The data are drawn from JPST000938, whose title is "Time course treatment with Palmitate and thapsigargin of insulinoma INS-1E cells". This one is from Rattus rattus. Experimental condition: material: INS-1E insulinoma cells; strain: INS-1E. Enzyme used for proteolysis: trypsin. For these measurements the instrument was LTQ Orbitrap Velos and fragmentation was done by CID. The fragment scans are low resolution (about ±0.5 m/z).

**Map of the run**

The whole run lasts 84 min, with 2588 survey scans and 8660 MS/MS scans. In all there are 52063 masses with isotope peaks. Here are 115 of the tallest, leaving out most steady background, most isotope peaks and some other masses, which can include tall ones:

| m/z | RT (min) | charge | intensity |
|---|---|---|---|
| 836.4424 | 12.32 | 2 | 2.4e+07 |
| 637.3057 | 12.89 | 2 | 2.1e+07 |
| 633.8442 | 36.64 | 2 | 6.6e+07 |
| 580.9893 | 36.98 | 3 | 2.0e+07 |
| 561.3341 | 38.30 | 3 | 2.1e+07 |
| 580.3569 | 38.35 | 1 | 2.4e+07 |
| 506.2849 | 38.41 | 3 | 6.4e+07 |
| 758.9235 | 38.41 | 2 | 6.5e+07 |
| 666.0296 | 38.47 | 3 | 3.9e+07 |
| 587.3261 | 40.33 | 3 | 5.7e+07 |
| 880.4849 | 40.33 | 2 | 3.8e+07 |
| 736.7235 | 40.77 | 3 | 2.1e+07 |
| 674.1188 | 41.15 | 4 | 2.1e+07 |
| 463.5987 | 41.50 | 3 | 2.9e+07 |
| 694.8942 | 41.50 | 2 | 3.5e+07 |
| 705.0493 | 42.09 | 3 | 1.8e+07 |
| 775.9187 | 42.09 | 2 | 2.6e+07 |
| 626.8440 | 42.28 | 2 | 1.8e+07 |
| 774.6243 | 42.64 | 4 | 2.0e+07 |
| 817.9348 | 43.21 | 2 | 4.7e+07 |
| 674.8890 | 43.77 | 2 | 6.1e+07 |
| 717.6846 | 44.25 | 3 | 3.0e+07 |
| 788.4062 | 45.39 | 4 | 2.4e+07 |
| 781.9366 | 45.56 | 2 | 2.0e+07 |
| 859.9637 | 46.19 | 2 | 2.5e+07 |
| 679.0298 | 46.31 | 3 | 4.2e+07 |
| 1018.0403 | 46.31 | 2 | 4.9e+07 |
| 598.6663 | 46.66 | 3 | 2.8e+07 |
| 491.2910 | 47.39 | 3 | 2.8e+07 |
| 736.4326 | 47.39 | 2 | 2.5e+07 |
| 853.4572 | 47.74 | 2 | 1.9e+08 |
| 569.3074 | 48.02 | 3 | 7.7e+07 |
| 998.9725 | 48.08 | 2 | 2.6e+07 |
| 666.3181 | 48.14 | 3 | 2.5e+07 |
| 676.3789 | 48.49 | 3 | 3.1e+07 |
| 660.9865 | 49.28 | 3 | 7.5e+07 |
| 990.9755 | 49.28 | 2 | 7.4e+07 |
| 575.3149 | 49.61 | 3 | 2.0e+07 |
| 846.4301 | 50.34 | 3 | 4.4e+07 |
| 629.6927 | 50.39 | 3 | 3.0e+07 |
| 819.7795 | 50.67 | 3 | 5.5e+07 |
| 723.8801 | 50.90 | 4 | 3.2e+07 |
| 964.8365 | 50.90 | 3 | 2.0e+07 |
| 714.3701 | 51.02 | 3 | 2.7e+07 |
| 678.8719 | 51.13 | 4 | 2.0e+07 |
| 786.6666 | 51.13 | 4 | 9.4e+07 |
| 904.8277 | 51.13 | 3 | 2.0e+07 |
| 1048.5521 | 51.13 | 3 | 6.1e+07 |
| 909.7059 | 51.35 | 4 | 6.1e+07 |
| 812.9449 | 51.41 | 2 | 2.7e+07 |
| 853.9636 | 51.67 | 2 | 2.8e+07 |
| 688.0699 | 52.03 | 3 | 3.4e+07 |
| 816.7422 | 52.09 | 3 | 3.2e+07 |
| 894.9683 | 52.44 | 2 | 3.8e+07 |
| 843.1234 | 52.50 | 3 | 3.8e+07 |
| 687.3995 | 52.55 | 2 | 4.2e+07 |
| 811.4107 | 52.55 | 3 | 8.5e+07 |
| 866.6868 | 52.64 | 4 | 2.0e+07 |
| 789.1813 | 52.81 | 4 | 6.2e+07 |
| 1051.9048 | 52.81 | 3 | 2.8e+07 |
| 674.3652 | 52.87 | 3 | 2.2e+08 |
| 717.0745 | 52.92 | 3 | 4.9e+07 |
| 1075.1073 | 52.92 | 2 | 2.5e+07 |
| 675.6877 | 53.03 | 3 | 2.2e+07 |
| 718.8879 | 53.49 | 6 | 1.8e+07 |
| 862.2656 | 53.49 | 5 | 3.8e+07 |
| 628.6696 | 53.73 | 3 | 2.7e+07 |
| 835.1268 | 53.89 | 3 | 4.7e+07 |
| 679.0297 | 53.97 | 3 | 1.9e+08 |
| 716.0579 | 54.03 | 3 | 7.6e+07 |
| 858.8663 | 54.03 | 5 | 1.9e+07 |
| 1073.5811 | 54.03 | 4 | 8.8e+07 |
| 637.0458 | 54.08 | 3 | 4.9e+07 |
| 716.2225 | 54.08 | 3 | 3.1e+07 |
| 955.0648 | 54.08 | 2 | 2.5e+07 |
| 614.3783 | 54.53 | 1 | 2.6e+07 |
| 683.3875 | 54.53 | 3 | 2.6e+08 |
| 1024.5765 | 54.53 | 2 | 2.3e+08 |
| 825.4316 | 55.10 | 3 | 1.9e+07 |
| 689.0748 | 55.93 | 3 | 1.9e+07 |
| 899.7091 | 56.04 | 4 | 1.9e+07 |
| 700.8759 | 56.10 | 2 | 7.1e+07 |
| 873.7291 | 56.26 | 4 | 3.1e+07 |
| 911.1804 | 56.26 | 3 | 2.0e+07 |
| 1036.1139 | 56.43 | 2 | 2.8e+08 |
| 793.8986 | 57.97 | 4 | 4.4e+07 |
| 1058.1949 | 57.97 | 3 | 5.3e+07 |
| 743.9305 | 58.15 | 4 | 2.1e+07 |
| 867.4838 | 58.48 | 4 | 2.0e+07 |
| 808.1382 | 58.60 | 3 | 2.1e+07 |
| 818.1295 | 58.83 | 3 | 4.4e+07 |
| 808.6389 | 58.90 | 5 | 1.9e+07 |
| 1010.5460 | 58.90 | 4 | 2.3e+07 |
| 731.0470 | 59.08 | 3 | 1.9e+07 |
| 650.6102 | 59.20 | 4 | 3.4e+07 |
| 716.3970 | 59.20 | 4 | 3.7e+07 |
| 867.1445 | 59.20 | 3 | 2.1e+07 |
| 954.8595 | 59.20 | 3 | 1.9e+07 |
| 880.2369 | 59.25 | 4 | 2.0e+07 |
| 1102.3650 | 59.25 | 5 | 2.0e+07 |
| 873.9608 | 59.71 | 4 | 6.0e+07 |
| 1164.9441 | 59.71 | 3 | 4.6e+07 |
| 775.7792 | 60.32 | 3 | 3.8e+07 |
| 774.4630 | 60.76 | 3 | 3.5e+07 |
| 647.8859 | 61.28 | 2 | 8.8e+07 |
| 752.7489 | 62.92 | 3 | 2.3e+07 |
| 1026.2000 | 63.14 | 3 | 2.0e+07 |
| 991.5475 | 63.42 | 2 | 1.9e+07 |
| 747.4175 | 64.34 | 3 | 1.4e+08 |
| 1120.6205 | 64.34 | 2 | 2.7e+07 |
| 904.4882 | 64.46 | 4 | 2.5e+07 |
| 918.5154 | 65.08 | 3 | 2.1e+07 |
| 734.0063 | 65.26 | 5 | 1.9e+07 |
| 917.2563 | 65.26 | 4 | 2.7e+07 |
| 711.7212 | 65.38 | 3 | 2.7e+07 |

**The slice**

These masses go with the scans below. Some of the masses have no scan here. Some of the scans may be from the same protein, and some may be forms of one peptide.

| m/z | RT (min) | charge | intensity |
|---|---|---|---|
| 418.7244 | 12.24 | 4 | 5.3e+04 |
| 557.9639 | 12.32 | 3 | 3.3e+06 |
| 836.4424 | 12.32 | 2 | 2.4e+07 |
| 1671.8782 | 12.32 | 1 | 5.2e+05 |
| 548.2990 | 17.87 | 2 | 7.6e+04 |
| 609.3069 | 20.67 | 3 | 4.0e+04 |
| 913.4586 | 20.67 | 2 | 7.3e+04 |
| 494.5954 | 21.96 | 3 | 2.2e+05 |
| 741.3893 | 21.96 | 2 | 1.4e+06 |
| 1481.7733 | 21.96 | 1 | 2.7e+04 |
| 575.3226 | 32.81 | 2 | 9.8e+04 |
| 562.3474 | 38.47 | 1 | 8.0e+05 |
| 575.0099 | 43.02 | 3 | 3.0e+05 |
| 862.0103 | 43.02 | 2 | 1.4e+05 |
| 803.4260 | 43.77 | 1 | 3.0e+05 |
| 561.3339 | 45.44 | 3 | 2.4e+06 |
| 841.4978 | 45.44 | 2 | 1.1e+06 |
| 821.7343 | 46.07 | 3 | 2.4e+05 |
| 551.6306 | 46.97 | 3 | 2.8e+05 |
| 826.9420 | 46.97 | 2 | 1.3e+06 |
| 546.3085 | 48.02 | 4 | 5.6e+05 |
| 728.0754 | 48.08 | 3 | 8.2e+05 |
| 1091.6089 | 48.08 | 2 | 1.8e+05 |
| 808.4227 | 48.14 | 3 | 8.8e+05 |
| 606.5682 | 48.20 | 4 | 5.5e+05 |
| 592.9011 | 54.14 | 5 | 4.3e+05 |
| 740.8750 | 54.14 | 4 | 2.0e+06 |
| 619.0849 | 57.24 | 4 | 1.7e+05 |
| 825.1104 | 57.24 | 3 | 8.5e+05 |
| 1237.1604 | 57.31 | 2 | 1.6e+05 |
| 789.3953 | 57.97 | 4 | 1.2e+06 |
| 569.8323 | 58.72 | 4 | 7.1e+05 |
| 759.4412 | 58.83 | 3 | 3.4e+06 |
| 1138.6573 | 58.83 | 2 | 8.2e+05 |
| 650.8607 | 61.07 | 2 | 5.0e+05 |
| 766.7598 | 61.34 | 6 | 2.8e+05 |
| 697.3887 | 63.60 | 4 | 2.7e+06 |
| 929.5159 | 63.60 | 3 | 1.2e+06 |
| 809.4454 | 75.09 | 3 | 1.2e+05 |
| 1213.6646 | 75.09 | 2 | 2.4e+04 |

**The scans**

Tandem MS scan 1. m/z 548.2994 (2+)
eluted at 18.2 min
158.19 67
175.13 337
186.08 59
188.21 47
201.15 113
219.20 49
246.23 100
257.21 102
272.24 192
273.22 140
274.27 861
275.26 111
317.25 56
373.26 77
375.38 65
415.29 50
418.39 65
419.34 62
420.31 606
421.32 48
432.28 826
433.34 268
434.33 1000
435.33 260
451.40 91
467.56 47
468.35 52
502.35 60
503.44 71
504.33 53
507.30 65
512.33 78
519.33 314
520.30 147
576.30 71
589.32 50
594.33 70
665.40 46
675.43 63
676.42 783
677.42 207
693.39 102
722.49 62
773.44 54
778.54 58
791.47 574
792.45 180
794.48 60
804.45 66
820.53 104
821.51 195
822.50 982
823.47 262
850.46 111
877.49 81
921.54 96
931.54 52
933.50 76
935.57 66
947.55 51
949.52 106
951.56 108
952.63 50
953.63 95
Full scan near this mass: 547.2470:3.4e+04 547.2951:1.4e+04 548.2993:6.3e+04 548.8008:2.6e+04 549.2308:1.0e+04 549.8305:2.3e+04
Call: [+304.2054]-DSSVEVR, near certain, 99%
Fragment matches:
158.19 y1-NH3
175.13 y1
257.21 y2-NH3
274.27 y2
420.31 b1
421.32 b1 13C
502.35 y4
507.30 b2
576.30 b3-H2O
589.32 y5
594.33 b3
665.40 a4
675.43 b4-H2O
676.42 y6
677.42 y6 13C
693.39 b4
794.48 a5
804.45 b5-H2O
822.50 b5
823.47 b5 13C
921.54 b6

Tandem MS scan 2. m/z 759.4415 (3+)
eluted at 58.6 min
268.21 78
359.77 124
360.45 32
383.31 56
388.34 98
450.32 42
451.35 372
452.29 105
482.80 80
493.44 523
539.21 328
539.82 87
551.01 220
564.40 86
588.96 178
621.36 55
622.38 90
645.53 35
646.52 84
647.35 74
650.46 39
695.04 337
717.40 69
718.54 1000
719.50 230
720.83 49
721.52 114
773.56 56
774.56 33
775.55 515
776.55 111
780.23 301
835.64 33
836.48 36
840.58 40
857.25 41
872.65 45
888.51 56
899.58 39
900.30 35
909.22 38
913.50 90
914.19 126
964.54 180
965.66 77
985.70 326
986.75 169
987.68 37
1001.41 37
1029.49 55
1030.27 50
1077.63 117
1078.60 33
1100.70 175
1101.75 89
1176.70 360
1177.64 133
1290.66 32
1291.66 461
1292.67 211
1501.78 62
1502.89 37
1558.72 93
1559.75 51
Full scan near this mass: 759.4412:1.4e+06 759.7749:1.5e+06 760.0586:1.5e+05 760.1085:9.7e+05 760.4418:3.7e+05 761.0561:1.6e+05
Call: [+304.2054]-M[+15.9949]GLVDQLVDPLGPGIK[+304.2054], near certain, 99%
Fragment matches:
359.77 y4++
388.34 y5++
451.35 y1
482.80 b6++
493.44 y7++
551.01 y8++
564.40 y2
588.96 b8++
621.36 y3
622.38 b3
646.52 b9++
695.04 b10++
718.54 y4
719.50 y4 13C
720.83 y11++
775.55 y5
776.55 y5 13C
780.23 b12++
836.48 b5
857.25 b14++
888.51 y6
913.50 b15++ or y15++
964.54 b6
965.66 b6 13C
985.70 y7
986.75 y7 13C
1077.63 b7
1078.60 b7 13C
1100.70 y8
1101.75 y8 13C
1176.70 b8
1177.64 b8 13C
1291.66 b9
1292.67 b9 13C
1501.78 b11
1502.89 b11 13C

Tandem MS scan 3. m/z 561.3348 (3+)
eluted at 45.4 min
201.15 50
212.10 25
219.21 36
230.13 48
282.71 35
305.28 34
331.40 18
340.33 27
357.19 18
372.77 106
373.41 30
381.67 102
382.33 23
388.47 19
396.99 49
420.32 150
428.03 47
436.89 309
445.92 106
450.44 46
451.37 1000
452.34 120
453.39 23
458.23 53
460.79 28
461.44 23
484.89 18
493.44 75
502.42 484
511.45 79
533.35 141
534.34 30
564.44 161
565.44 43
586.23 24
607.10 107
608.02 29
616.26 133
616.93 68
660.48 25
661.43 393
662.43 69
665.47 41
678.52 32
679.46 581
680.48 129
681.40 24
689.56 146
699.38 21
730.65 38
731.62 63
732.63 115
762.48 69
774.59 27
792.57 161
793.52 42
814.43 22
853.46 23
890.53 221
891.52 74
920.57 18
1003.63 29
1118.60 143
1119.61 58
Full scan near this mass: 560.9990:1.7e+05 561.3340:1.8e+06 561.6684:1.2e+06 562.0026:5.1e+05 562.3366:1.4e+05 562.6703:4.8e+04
Call: [+304.2054]-DLQTQLDLK[+304.2054], near certain, 99%
Fragment matches:
282.71 y2++
340.33 y3++
372.77 b4-H2O++
381.67 b4++
396.99 y4++
420.32 b1
436.89 b5-H2O++
445.92 b5++
451.37 y1
452.34 y1 13C
460.79 y5++
502.42 b6++
511.45 y6++
533.35 b2
534.34 b2 13C
564.44 y2
565.44 y2 13C
616.26 b8++
661.43 b3
679.46 y3
680.48 y3 13C
762.48 b4
774.59 y4-H2O
792.57 y4
793.52 y4 13C
890.53 b5
891.52 b5 13C
920.57 y5
1003.63 b6
1118.60 b7
1119.61 b7 13C

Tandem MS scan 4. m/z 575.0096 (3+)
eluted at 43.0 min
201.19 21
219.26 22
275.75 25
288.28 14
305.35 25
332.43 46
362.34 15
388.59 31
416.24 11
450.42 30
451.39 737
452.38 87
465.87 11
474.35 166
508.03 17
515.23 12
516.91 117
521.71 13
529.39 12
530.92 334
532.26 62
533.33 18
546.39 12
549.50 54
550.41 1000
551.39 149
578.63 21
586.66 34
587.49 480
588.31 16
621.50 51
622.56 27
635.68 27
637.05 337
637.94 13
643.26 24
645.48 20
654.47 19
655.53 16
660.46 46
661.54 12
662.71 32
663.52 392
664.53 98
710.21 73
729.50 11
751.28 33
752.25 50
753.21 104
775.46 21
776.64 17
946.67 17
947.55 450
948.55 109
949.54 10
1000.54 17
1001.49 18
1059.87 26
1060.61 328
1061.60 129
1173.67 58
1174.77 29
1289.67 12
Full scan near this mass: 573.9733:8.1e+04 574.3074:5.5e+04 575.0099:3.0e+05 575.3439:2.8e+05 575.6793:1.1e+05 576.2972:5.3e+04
Call: [+304.2054]-GGIQDGDIIVK[+304.2054], near certain, 99%
Fragment matches:
275.75 y2++
332.43 y3++
451.39 y1
452.38 y1 13C
474.35 b7++
530.92 b8++
550.41 y2
551.39 y2 13C
587.49 b9++
637.05 b10++
660.46 b4
661.54 b4 13C
663.52 y3
664.53 y3 13C
775.46 b5
947.55 b7
948.55 b7 13C
1060.61 b8
1061.60 b8 13C
1173.67 b9
1174.77 b9 13C

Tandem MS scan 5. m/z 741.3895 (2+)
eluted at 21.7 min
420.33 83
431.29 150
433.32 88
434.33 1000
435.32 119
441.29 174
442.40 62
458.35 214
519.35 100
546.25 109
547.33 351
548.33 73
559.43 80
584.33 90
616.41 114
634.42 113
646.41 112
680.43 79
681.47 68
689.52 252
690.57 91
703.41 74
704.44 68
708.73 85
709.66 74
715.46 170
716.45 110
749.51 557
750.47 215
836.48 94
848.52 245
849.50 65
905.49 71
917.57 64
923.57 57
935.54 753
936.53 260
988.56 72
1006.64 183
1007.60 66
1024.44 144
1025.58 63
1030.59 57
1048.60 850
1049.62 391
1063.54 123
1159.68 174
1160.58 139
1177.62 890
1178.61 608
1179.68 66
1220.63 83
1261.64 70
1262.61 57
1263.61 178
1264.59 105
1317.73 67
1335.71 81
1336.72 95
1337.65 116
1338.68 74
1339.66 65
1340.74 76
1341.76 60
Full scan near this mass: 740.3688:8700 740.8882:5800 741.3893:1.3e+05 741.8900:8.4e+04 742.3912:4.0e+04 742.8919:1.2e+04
Call: [+304.2054]-EISDSSTPVSR, near certain, 99%
Fragment matches:
434.33 b1
435.32 b1 13C
441.29 y4-NH3
442.40 y4-NH3 13C
458.35 y4
519.35 a2
547.33 b2
548.33 b2 13C
559.43 y5
616.41 b3-H2O
634.42 b3
646.41 y6
715.46 y7-H2O
749.51 b4
750.47 b4 13C
836.48 b5
848.52 y8
849.50 y8 13C
905.49 b6-H2O
917.57 y9-H2O
923.57 b6
935.54 y9
936.53 y9 13C
1006.64 b7-H2O
1007.60 b7-H2O 13C
1024.44 b7
1025.58 b7 13C
1030.59 y10-H2O
1048.60 y10
1049.62 y10 13C
1220.63 b9

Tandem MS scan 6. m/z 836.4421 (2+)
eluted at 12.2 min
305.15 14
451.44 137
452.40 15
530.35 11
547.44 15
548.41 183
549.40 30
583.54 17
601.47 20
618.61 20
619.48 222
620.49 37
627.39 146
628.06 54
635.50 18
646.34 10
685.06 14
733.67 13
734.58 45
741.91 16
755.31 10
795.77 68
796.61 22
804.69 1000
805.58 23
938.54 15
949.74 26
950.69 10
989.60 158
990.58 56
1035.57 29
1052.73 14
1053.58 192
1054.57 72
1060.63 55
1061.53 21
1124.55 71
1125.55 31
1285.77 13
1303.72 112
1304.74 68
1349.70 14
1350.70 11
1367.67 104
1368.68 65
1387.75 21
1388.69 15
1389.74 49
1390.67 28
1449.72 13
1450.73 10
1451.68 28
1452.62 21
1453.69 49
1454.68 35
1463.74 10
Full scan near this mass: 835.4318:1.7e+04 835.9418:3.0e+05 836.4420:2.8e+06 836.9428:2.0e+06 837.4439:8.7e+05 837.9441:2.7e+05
Call: [+42.0106]-M[+15.9949]NDSK[+304.2054]DAPK[+304.2054], near certain, 99%
Fragment matches:
451.44 y1
452.40 y1 13C
548.41 y2
549.40 y2 13C
601.47 y3-H2O
619.48 y3
620.49 y3 13C
627.39 y6++
734.58 y4
938.54 b5
1035.57 b6-H2O
1053.58 b6
1054.57 b6 13C
1124.55 b7
1125.55 b7 13C

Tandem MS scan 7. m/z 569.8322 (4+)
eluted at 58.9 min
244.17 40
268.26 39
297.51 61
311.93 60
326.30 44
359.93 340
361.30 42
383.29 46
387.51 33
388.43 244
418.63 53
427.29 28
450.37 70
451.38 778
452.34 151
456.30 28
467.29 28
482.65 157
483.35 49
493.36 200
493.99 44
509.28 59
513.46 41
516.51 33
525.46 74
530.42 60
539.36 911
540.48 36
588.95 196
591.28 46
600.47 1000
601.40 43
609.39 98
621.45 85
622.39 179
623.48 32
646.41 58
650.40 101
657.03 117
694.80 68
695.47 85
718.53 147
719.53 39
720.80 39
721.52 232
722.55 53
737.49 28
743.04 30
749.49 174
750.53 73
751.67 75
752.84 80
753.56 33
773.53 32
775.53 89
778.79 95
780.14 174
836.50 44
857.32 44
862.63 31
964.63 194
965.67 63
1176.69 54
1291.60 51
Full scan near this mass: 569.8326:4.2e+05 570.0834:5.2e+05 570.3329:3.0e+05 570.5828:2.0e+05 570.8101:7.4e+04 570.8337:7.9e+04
Same neutral mass as scan 2, at another charge and at about the same time. The peaks in common include that scan's b12++, y1, y3, y4, y4++, y5, y5++ and y7++.
Call: [+304.2054]-M[+15.9949]GLVDQLVDPLGPGIK[+304.2054], near certain, 99%
Fragment matches:
359.93 y4++
388.43 y5++
451.38 y1
493.36 y7++
509.28 b2
539.36 b7++
588.95 b8++
600.47 y9++
621.45 y3
622.39 b3
623.48 b3 13C
646.41 b9++
657.03 y10++
718.53 y4
719.53 y4 13C
721.52 b4
722.55 b4 13C
751.67 b11++
775.53 y5
778.79 y12++
780.14 b12++
836.50 b5
964.63 b6
965.67 b6 13C
1176.69 b8
1291.60 b9

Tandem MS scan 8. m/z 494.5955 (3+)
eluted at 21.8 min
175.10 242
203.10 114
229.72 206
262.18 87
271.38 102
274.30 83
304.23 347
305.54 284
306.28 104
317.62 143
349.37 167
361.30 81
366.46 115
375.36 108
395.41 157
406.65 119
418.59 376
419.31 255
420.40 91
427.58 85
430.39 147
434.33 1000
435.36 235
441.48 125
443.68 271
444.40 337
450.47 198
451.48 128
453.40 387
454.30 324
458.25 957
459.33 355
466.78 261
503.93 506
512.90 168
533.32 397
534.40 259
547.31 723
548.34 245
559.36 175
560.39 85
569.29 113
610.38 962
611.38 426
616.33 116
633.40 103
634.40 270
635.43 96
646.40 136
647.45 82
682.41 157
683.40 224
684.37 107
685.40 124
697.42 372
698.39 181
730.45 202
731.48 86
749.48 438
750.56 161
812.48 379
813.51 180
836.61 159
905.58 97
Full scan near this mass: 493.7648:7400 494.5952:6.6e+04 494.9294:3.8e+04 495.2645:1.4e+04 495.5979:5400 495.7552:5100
Same neutral mass as scan 5, in a different charge state and at about the same time. Recurring here: that scan's b1, b2, b3, b4, y4, y5 and y6.
Call: [+304.2054]-EISDSSTPVSR, near certain, 99%
Fragment matches:
175.10 y1
229.72 y4++
262.18 y2
361.30 y3
418.59 b5++
434.33 b1
435.36 b1 13C
453.40 b6-H2O++
458.25 y4
459.33 y4 13C
503.93 b7-H2O++
512.90 b7++
547.31 b2
548.34 b2 13C
559.36 y5
560.39 y5 13C
616.33 b3-H2O
634.40 b3
635.43 b3 13C
646.40 y6
749.48 b4
750.56 b4 13C

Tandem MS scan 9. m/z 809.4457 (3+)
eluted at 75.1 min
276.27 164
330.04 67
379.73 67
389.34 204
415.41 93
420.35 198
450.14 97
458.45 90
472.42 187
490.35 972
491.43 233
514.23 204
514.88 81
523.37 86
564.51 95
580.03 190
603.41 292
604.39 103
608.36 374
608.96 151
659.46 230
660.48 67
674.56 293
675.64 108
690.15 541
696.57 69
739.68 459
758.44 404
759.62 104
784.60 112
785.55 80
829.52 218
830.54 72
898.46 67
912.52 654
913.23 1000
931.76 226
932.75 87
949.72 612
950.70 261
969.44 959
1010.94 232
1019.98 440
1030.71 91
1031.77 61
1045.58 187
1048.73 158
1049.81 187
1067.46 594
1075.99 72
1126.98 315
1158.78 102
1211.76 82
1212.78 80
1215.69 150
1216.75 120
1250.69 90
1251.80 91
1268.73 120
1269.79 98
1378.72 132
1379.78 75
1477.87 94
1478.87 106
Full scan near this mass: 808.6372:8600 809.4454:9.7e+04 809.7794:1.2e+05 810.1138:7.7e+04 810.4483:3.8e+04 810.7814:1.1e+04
Call: [+304.2054]-DPAAVASELGYVFQAITLTR, near certain, 99%
Fragment matches:
276.27 y2
379.73 b5++
389.34 y3
415.41 b6++
420.35 b1
472.42 y4-H2O
490.35 y4
491.43 y4 13C
523.37 b8++
580.03 b9++
603.41 y5
604.39 y5 13C
608.36 b10++
659.46 b4
660.48 b4 13C
674.56 y6
675.64 y6 13C
690.15 b11++
739.68 b12++
758.44 b5
759.62 b5 13C
784.60 y7-H2O
829.52 b6
830.54 b6 13C
898.46 b7-H2O
912.52 b15++
949.72 y8
950.70 y8 13C
969.44 b16++
1019.98 b17++
1030.71 y9-H2O
1031.77 y9-H2O 13C
1045.58 b8
1048.73 y9
1067.46 b18-H2O++
1075.99 b18++
1126.98 b19++
1158.78 b9
1211.76 y10
1215.69 b10
1216.75 b10 13C
1268.73 y11
1269.79 y11 13C
1378.72 b11
1379.78 b11 13C
1477.87 b12
1478.87 b12 13C

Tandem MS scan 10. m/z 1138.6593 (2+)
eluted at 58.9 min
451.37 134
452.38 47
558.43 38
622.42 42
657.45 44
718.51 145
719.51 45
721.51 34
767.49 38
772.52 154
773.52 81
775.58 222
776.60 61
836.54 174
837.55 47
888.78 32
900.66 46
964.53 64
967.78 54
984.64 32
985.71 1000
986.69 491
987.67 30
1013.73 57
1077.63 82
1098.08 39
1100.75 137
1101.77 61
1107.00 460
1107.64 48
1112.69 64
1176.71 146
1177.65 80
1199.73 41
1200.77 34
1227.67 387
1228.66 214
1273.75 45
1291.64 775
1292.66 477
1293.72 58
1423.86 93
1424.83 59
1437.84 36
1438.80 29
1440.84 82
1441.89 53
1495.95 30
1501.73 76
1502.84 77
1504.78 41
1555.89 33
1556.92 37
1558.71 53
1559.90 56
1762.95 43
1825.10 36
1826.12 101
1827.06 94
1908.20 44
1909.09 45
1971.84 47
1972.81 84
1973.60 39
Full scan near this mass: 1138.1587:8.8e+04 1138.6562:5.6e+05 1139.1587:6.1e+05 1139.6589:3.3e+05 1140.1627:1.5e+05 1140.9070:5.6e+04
The same neutral mass as scan 2, at another charge and at about the same time. Recurring here: that scan's b9, b11, y1, y4, y5, y6, y7 and y8.
Call: [+304.2054]-M[+15.9949]GLVDQLVDPLGPGIK[+304.2054], near certain, 99%
Fragment matches:
451.37 y1
622.42 b3
718.51 y4
719.51 y4 13C
721.51 b4
775.58 y5
776.60 y5 13C
836.54 b5
837.55 b5 13C
888.78 y6
964.53 b6
967.78 y7-H2O
985.71 y7
986.69 y7 13C
1077.63 b7
1100.75 y8
1101.77 y8 13C
1176.71 b8
1177.65 b8 13C
1199.73 y9
1200.77 y9 13C
1273.75 b9-H2O
1291.64 b9
1292.66 b9 13C
1423.86 y11-NH3
1424.83 y11-NH3 13C
1440.84 y11
1441.89 y11 13C
1501.73 b11
1502.84 b11 13C
1555.89 y12
1556.92 y12 13C
1825.10 y15
1826.12 b15
1827.06 b15 13C

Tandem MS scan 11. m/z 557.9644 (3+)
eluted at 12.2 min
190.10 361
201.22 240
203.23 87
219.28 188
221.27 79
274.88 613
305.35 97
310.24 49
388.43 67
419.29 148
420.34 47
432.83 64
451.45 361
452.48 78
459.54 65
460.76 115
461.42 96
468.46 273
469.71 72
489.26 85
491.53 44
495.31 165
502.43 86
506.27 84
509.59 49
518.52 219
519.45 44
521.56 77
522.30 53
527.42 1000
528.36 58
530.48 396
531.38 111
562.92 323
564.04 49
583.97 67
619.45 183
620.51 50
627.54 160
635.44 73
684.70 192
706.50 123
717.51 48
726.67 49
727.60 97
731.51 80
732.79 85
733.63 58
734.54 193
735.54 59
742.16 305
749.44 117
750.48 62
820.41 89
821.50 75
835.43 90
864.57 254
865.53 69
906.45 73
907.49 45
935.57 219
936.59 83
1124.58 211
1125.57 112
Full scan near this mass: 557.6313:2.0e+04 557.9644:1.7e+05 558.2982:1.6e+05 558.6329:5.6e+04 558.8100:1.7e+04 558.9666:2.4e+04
Same neutral mass as scan 6, at another charge and at about the same time. Shared peaks include that scan's b7, y1, y3, y4 and y6++.
Call: [+42.0106]-M[+15.9949]NDSK[+304.2054]DAPK[+304.2054], near certain, 99%
Fragment matches:
190.10 b1
274.88 y2++
310.24 y3++
419.29 b3
420.34 b3 13C
451.45 y1
452.48 y1 13C
460.76 b5-H2O++
469.71 b5++
495.31 y8+++
506.27 b4
518.52 b6-H2O++
527.42 b6++
530.48 y2-H2O
562.92 b7++
583.97 y5++
619.45 y3
620.51 y3 13C
627.54 y6++
717.51 y4-NH3
734.54 y4
735.54 y4 13C
742.16 y8++
1124.58 b7
1125.57 b7 13C

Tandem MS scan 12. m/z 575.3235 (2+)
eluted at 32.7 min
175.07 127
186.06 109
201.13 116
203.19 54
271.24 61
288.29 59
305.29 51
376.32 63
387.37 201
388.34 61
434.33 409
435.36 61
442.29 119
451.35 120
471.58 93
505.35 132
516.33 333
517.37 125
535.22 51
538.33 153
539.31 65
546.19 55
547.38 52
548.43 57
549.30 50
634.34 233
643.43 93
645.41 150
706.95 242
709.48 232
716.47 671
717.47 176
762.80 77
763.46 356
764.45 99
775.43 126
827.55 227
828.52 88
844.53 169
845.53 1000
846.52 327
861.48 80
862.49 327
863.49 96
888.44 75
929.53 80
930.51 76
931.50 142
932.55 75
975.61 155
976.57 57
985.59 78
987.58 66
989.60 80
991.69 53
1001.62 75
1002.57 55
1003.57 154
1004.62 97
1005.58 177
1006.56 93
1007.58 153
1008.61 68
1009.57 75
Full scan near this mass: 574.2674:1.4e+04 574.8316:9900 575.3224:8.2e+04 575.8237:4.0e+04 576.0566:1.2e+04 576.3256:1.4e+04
Call: [+304.2054]-EAEEVLR, near certain, 99%
Fragment matches:
175.07 y1
271.24 y2-NH3
288.29 y2
387.37 y3
388.34 y3 13C
434.33 b1
435.36 b1 13C
505.35 b2
516.33 y4
517.37 y4 13C
634.34 b3
645.41 y5
716.47 y6
717.47 y6 13C
763.46 b4
764.45 b4 13C
844.53 b5-H2O
862.49 b5
863.49 b5 13C
975.61 b6
976.57 b6 13C

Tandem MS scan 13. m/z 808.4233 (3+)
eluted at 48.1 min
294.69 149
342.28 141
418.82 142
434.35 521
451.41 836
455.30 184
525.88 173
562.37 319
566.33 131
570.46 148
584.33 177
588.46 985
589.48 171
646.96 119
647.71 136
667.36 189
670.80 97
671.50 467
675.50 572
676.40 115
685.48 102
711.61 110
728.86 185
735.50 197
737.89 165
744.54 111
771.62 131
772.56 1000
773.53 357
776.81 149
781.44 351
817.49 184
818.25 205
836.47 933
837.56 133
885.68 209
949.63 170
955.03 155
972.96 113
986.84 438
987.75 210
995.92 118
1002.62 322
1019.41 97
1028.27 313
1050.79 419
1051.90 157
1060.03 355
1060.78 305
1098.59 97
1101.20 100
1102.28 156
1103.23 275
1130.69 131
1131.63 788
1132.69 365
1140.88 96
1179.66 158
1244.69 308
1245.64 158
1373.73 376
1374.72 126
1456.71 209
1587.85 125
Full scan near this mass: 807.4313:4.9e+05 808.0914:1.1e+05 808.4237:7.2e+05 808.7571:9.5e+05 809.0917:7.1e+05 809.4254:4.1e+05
Call: [+304.2054]-EQLDPDELETITM[+15.9949]HK[+304.2054], near certain, 99%
Fragment matches:
294.69 y2++
418.82 y4++
434.35 b1
451.41 y1
525.88 y6++
562.37 b2
566.33 b7++
570.46 y2-H2O
588.46 y2
589.48 y2 13C
646.96 y8++
675.50 b3
676.40 b3 13C
711.61 y9++
735.50 y3
737.89 b10++
772.56 b4-H2O
773.53 b4-H2O 13C
817.49 y11++
836.47 y4
837.56 y4 13C
949.63 y5
986.84 b14++ or y14-H2O++
995.92 y14++
1002.62 b6
1050.79 y6
1051.90 y6 13C
1131.63 b7
1132.69 b7 13C
1179.66 y7
1244.69 b8
1245.64 b8 13C
1373.73 b9
1374.72 b9 13C
1587.85 b11

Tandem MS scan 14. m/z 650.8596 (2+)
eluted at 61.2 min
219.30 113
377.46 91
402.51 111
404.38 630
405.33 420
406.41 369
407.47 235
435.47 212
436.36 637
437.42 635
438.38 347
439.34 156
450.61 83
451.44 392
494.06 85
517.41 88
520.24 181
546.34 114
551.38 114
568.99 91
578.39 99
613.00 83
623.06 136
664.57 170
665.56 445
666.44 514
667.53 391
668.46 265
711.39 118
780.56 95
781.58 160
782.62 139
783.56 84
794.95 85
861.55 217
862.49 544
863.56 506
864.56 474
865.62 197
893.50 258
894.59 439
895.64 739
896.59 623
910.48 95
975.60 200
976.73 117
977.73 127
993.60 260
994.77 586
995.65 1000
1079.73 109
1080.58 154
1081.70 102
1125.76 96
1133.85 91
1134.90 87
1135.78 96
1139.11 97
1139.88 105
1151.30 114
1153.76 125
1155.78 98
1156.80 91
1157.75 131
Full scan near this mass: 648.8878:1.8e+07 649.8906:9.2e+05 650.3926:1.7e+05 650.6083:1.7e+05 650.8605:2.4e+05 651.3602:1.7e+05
Call: no confident match

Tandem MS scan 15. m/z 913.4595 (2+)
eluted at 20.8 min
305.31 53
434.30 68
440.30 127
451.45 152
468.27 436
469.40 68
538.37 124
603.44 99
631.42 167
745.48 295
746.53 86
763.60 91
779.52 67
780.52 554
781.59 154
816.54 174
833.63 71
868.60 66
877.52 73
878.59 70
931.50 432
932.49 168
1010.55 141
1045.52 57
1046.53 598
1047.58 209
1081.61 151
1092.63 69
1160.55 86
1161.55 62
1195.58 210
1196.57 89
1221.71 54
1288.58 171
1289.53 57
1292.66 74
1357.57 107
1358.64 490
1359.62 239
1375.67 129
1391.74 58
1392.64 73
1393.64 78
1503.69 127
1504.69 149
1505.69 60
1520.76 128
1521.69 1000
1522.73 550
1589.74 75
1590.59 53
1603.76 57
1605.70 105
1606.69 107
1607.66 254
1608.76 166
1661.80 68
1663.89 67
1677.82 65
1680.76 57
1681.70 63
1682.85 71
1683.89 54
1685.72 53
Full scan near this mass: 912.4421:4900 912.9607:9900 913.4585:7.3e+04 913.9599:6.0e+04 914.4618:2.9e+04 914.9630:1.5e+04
Call: [+304.2054]-YYNADDNQSK[+304.2054], near certain, 99%
Fragment matches:
434.30 y1-NH3
440.30 a1
451.45 y1
468.27 b1
469.40 b1 13C
538.37 y2
603.44 a2
631.42 b2
745.48 b3
746.53 b3 13C
780.52 y4
781.59 y4 13C
816.54 b4
877.52 y5-H2O
931.50 b5
932.49 b5 13C
1010.55 y6
1046.53 b6
1047.58 b6 13C
1081.61 y7
1160.55 b7
1161.55 b7 13C
1195.58 y8
1196.57 y8 13C
1288.58 b8
1289.53 b8 13C
1357.57 b9-H2O
1358.64 y9
1359.62 y9 13C
1375.67 b9

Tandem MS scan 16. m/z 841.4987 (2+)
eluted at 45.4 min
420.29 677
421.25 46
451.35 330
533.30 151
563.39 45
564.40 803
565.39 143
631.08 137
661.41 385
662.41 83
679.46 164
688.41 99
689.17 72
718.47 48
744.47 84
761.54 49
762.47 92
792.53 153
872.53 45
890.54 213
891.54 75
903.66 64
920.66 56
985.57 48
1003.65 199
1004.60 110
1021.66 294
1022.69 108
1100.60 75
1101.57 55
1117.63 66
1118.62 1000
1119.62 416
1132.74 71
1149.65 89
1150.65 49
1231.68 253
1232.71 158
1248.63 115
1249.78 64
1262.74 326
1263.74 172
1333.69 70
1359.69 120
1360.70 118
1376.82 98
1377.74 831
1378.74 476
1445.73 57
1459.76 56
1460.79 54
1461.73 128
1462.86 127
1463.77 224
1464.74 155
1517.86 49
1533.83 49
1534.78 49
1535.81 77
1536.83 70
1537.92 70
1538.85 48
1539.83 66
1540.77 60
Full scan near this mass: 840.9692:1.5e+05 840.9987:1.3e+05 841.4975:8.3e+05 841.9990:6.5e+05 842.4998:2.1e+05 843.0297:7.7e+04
Same neutral mass as scan 3, in a different charge state and at about the same time. The peaks in common include that scan's b4, b5, b7, y1, y2, y3, y4 and y5.
Call: [+304.2054]-DLQTQLDLK[+304.2054], near certain, 99%
Fragment matches:
420.29 b1
421.25 b1 13C
451.35 y1
533.30 b2
564.40 y2
565.39 y2 13C
661.41 b3
679.46 y3
744.47 b4-H2O
762.47 b4
792.53 y4
872.53 b5-H2O
890.54 b5
891.54 b5 13C
903.66 y5-NH3
920.66 y5
985.57 b6-H2O
1003.65 b6 or y6-H2O
1021.66 y6
1022.69 y6 13C
1100.60 b7-H2O
1118.62 b7
1119.62 b7 13C
1132.74 y7-NH3
1149.65 y7
1150.65 y7 13C
1231.68 b8
1232.71 b8 13C
1262.74 y8
1263.74 y8 13C

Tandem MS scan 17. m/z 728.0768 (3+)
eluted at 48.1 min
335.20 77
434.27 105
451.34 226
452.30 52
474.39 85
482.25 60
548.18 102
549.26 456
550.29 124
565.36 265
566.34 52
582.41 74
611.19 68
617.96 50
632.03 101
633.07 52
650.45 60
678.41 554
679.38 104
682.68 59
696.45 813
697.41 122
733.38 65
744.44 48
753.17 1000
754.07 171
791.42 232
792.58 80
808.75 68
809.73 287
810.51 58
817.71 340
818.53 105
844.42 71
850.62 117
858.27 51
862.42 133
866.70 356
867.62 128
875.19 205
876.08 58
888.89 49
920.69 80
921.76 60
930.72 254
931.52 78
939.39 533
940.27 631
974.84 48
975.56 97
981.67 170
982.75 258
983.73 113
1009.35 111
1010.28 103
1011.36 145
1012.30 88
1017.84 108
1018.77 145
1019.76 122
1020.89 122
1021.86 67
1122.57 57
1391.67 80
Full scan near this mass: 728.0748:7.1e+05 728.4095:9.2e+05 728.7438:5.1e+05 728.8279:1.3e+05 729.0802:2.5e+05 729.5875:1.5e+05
Call: [+304.2054]-EDEIRESVEIINK[+304.2054], near certain, 99%
Fragment matches:
434.27 b1
451.34 y1
452.30 y1 13C
474.39 b5++
549.26 b2
550.29 b2 13C
565.36 y2
566.34 y2 13C
582.41 b7++
632.03 b8++
650.45 a3
678.41 y3
679.38 y3 13C
696.45 y9++ or b9++
753.17 y10++ or b10++
791.42 b4
792.58 b4 13C
809.73 b11++
817.71 y11++
866.70 b12++
875.19 y12++
920.69 y5
921.76 y5 13C
1391.67 b9

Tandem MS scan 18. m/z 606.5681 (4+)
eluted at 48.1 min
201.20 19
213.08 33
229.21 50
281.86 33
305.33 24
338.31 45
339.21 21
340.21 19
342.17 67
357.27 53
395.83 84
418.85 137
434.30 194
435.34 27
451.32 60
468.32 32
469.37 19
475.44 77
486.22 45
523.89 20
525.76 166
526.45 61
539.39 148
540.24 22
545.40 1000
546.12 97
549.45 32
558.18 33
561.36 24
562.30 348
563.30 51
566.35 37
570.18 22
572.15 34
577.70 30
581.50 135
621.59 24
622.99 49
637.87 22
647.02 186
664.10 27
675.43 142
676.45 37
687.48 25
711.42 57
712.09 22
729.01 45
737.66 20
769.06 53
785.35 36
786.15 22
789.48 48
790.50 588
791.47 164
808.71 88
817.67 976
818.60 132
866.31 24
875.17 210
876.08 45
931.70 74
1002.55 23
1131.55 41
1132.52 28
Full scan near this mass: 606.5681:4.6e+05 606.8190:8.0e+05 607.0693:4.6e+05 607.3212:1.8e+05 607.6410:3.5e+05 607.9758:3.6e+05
Same neutral mass as scan 13, in a different charge state and at about the same time. The peaks in common include scan 13's b7, b7++, y1, y4++, y6++, y8++, y9++ and y11++.
Call: [+304.2054]-EQLDPDELETITM[+15.9949]HK[+304.2054], near certain, 99%
Fragment matches:
395.83 b4++
418.85 y4++
434.30 b1
435.34 b1 13C
451.32 y1
525.76 y6++
539.39 y11-H2O+++
545.40 y11+++ or b2-NH3
562.30 b2
563.30 b2 13C
566.35 b7++
581.50 y7-H2O++
622.99 b8++
647.02 y8++
675.43 b3
676.45 b3 13C
687.48 b9++
711.42 y9++
769.06 y10++
790.50 b4
791.47 b4 13C
808.71 y11-H2O++
817.67 y11++
875.17 y12++
1002.55 b6
1131.55 b7
1132.52 b7 13C

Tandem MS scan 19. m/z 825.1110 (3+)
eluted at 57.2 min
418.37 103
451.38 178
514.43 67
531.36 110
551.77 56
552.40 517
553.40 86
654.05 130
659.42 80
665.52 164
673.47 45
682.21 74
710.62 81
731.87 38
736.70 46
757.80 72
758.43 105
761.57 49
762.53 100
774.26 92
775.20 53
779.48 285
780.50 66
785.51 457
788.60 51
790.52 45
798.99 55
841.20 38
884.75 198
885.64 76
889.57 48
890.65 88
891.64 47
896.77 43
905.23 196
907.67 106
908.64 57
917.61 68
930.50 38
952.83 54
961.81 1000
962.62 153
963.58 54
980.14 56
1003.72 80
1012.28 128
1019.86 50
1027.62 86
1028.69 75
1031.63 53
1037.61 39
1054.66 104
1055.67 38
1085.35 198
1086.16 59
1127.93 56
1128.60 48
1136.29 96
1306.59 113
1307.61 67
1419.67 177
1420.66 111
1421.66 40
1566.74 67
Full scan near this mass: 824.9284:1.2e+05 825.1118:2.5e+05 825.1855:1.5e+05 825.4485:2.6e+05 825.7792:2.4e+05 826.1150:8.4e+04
Call: [+304.2054]-LLQEENC[+57.0215]DIFQNLTK[+304.2054], near certain, 99%
Fragment matches:
418.37 b1
451.38 y1
531.36 b2
552.40 y2
553.40 y2 13C
654.05 b8++
659.42 b3
665.52 y3
710.62 b9++
761.57 y4-H2O
762.53 y4-NH3
779.48 y4
780.50 y4 13C
788.60 b4
890.65 y5-NH3
891.64 y5-NH3 13C
905.23 b12++
907.67 y5
908.64 y5 13C
917.61 b5
961.81 b13++
1012.28 b14++
1031.63 b6
1037.61 y6-NH3
1054.66 y6
1055.67 y6 13C
1306.59 b8
1307.61 b8 13C
1419.67 b9
1420.66 b9 13C
1566.74 b10

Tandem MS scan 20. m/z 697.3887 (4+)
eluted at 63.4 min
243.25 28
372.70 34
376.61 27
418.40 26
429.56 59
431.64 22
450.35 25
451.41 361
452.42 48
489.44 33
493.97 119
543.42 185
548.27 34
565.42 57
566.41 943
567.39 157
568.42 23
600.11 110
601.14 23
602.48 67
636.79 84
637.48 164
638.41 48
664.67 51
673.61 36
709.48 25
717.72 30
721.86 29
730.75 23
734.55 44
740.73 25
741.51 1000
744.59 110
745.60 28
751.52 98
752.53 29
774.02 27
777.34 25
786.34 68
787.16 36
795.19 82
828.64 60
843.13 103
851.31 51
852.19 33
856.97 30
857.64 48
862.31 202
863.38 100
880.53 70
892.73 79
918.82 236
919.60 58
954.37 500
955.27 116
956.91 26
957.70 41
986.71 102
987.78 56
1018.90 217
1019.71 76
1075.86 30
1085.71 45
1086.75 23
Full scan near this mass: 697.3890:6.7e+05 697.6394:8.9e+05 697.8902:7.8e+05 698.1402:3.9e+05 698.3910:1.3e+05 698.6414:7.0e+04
Call: [+304.2054]-IAIAALEVLEEEHLAENADK[+304.2054], near certain, 99%
Fragment matches:
418.40 b1
451.41 y1
452.42 y1 13C
489.44 b2
493.97 b7++
543.42 b8++
566.41 y2
567.39 y2 13C
600.11 b9++
602.48 b3
637.48 y3
638.41 y3 13C
673.61 b4
744.59 b5
745.60 b5 13C
751.52 y4
752.53 y4 13C
795.19 y11++
857.64 b6
862.31 b13++
880.53 y5
918.82 b14++
954.37 b15++
986.71 b7
987.78 b7 13C
1018.90 b16++
1075.86 b17++
1085.71 b8
1086.75 b8 13C

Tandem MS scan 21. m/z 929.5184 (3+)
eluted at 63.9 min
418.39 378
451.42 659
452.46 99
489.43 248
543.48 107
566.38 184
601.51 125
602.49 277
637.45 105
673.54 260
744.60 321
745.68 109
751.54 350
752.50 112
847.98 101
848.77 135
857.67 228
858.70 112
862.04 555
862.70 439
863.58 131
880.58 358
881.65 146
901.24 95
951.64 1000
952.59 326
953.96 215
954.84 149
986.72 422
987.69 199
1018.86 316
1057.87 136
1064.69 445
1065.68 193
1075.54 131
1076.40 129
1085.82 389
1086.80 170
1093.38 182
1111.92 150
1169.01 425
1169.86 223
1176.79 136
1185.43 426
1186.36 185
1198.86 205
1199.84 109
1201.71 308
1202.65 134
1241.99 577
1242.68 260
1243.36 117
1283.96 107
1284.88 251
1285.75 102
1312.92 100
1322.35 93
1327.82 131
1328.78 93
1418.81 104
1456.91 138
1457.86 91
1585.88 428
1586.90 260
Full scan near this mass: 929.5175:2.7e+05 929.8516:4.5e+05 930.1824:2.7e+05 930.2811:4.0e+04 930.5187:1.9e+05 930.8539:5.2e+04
Same neutral mass as scan 20, in a different charge state. The peaks in common include scan 20's b13++, b16++, b17++, y1, y2, y3, y4 and y5.
Call: [+304.2054]-IAIAALEVLEEEHLAENADK[+304.2054], near certain, 99%
Fragment matches:
418.39 b1
451.42 y1
452.46 y1 13C
489.43 b2
566.38 y2
602.49 b3
637.45 y3
673.54 b4
744.60 b5
745.68 b5 13C
751.54 y4
752.50 y4 13C
857.67 b6
858.70 b6 13C
862.04 b13++
880.58 y5
881.65 y5 13C
901.24 y13++
951.64 y6
952.59 y6 13C
986.72 b7
987.69 b7 13C
1018.86 b16++
1057.87 y16++
1064.69 y7
1065.68 y7 13C
1075.54 b17++
1085.82 b8
1086.80 b8 13C
1093.38 y17++
1169.01 b19++
1185.43 y19++
1198.86 b9
1199.84 b9 13C
1201.71 y8
1202.65 y8 13C
1327.82 b10
1328.78 b10 13C
1456.91 b11
1457.86 b11 13C
1585.88 b12
1586.90 b12 13C

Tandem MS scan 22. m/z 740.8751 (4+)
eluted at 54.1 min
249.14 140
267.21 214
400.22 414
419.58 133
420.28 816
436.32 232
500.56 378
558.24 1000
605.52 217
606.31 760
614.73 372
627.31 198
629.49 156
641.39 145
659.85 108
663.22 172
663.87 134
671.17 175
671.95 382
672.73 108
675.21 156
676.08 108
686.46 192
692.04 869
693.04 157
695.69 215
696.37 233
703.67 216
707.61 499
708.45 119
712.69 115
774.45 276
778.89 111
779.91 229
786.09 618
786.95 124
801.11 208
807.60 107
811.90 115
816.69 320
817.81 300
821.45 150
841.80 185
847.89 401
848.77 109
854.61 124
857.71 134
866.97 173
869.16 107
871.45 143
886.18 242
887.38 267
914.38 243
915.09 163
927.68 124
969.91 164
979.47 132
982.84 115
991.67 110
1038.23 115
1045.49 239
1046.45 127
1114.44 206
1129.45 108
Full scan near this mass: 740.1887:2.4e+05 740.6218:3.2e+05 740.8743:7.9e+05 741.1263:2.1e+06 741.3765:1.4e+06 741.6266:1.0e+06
Call: [+304.2054]-DGEQHEDLNEVAK[+304.2054]LFNIHED, near certain, 99%
Fragment matches:
400.22 y3
420.28 b1
436.32 b5++
558.24 b7++
606.31 b3
614.73 b8++
627.31 y5
671.95 b9++
774.45 y6
786.09 b11++ or y17+++
821.45 b12++
847.89 y19+++
866.97 y12++
871.45 b5
887.38 y7
1045.49 y15++
1114.44 y16++

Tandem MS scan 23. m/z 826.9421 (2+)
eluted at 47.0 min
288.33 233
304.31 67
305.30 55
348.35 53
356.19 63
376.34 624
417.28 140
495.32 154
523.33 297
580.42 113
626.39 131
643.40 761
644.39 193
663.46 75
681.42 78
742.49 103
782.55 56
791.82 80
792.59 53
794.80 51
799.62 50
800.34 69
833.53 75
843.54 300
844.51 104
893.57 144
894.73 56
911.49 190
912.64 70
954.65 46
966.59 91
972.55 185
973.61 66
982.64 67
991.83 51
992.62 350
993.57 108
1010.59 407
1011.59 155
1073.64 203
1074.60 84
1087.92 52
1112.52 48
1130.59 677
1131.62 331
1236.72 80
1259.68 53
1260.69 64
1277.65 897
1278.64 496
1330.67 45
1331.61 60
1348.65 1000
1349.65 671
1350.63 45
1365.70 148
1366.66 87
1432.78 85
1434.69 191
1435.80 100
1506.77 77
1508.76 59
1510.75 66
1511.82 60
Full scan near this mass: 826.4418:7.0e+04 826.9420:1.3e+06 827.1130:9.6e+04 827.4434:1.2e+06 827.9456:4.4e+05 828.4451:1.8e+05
Call: [+304.2054]-AFGTETVPEELR, near certain, 99%
Fragment matches:
288.33 y2
348.35 a1
376.34 b1
417.28 y3
495.32 a2
523.33 b2
580.42 b3
626.39 y5-NH3
643.40 y5
644.39 y5 13C
663.46 b4-H2O
681.42 b4
742.49 y6
782.55 a5
843.54 y7
844.51 y7 13C
893.57 b6-H2O
894.73 b6-H2O 13C
911.49 b6
912.64 b6 13C
954.65 y8-H2O
972.55 y8
973.61 y8 13C
982.64 a7
992.62 b7-H2O
993.57 b7-H2O 13C
1010.59 b7
1011.59 b7 13C
1073.64 y9
1074.60 y9 13C
1112.52 y10-H2O
1130.59 y10
1131.62 y10 13C
1236.72 b9
1259.68 y11-H2O
1260.69 y11-NH3
1277.65 y11
1278.64 y11 13C
1365.70 b10
1366.66 b10 13C

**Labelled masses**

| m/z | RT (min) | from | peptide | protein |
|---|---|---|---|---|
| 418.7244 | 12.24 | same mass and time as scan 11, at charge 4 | [+42.0106]-M[+15.9949]NDSK[+304.2054]DAPK[+304.2054] | Txnrd1 |
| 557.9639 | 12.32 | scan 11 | [+42.0106]-M[+15.9949]NDSK[+304.2054]DAPK[+304.2054] | Txnrd1 |
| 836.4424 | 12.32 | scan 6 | [+42.0106]-M[+15.9949]NDSK[+304.2054]DAPK[+304.2054] | Txnrd1 |
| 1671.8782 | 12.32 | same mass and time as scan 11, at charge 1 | [+42.0106]-M[+15.9949]NDSK[+304.2054]DAPK[+304.2054] | Txnrd1 |
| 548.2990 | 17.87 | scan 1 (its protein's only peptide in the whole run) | [+304.2054]-DSSVEVR | Eif3d (rests on one peptide) |
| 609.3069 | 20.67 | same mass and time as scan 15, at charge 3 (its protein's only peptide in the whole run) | [+304.2054]-YYNADDNQSK[+304.2054] | Ncoa7 (rests on one peptide) |
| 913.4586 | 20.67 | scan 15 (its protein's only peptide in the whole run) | [+304.2054]-YYNADDNQSK[+304.2054] | Ncoa7 (rests on one peptide) |
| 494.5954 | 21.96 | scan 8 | [+304.2054]-EISDSSTPVSR | Uggt1 |
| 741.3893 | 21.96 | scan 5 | [+304.2054]-EISDSSTPVSR | Uggt1 |
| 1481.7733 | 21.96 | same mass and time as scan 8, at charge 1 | [+304.2054]-EISDSSTPVSR | Uggt1 |
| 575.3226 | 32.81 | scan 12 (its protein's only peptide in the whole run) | [+304.2054]-EAEEVLR | Katnip (rests on one peptide) |
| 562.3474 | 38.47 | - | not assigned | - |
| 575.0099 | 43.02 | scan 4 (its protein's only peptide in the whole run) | [+304.2054]-GGIQDGDIIVK[+304.2054] | Htra3 (rests on one peptide) |
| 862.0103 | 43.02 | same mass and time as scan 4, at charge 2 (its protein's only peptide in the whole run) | [+304.2054]-GGIQDGDIIVK[+304.2054] | Htra3 (rests on one peptide) |
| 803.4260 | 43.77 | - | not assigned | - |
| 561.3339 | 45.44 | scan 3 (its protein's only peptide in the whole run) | [+304.2054]-DLQTQLDLK[+304.2054] | Golga4 (rests on one peptide) |
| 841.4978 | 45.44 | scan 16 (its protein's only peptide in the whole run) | [+304.2054]-DLQTQLDLK[+304.2054] | Golga4 (rests on one peptide) |
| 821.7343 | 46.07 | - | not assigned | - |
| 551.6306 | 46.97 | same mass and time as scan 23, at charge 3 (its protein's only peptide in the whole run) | [+304.2054]-AFGTETVPEELR | Camsap2 (rests on one peptide) |
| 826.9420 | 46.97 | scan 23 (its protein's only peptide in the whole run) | [+304.2054]-AFGTETVPEELR | Camsap2 (rests on one peptide) |
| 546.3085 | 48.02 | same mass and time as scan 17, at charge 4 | [+304.2054]-EDEIRESVEIINK[+304.2054] | Oat |
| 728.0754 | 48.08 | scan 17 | [+304.2054]-EDEIRESVEIINK[+304.2054] | Oat |
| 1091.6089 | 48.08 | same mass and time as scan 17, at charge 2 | [+304.2054]-EDEIRESVEIINK[+304.2054] | Oat |
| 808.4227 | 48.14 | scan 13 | [+304.2054]-EQLDPDELETITM[+15.9949]HK[+304.2054] | Uggt1 |
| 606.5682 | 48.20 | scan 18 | [+304.2054]-EQLDPDELETITM[+15.9949]HK[+304.2054] | Uggt1 |
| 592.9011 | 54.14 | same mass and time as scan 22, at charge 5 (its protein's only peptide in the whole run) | [+304.2054]-DGEQHEDLNEVAK[+304.2054]LFNIHED | Aifm1 (rests on one peptide) |
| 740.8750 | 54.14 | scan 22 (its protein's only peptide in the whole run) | [+304.2054]-DGEQHEDLNEVAK[+304.2054]LFNIHED | Aifm1 (rests on one peptide) |
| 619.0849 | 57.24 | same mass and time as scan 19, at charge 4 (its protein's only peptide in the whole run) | [+304.2054]-LLQEENC[+57.0215]DIFQNLTK[+304.2054] | Pde4d (rests on one peptide) |
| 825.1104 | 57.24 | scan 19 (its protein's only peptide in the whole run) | [+304.2054]-LLQEENC[+57.0215]DIFQNLTK[+304.2054] | Pde4d (rests on one peptide) |
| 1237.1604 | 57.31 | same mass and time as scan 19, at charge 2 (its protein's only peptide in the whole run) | [+304.2054]-LLQEENC[+57.0215]DIFQNLTK[+304.2054] | Pde4d (rests on one peptide) |
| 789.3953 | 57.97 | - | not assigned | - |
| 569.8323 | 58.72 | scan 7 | [+304.2054]-M[+15.9949]GLVDQLVDPLGPGIK[+304.2054] | Hadha |
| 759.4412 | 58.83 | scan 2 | [+304.2054]-M[+15.9949]GLVDQLVDPLGPGIK[+304.2054] | Hadha |
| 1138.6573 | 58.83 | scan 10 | [+304.2054]-M[+15.9949]GLVDQLVDPLGPGIK[+304.2054] | Hadha |
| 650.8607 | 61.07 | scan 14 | not assigned | - |
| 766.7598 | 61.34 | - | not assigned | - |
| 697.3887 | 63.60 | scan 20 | [+304.2054]-IAIAALEVLEEEHLAENADK[+304.2054] | Oat |
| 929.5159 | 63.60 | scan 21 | [+304.2054]-IAIAALEVLEEEHLAENADK[+304.2054] | Oat |
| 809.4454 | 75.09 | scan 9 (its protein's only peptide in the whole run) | [+304.2054]-DPAAVASELGYVFQAITLTR | Urod (rests on one peptide) |
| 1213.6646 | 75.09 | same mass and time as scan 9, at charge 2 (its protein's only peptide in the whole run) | [+304.2054]-DPAAVASELGYVFQAITLTR | Urod (rests on one peptide) |

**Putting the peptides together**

- Scans 5, 8, 13 and 18: 2 peptides of UDP-glucose:glycoprotein glucosyltransferase 1 (Uggt1, Q9JLA3, Rattus norvegicus). These scans cover residues 644-658 and 802-812 of its 1551 residues.
- Scans 17, 20 and 21: 2 peptides of Ornithine aminotransferase, mitochondrial (Oat, P04182, Rattus norvegicus). These scans cover residues 332-351 and 422-434 of its 439 residues.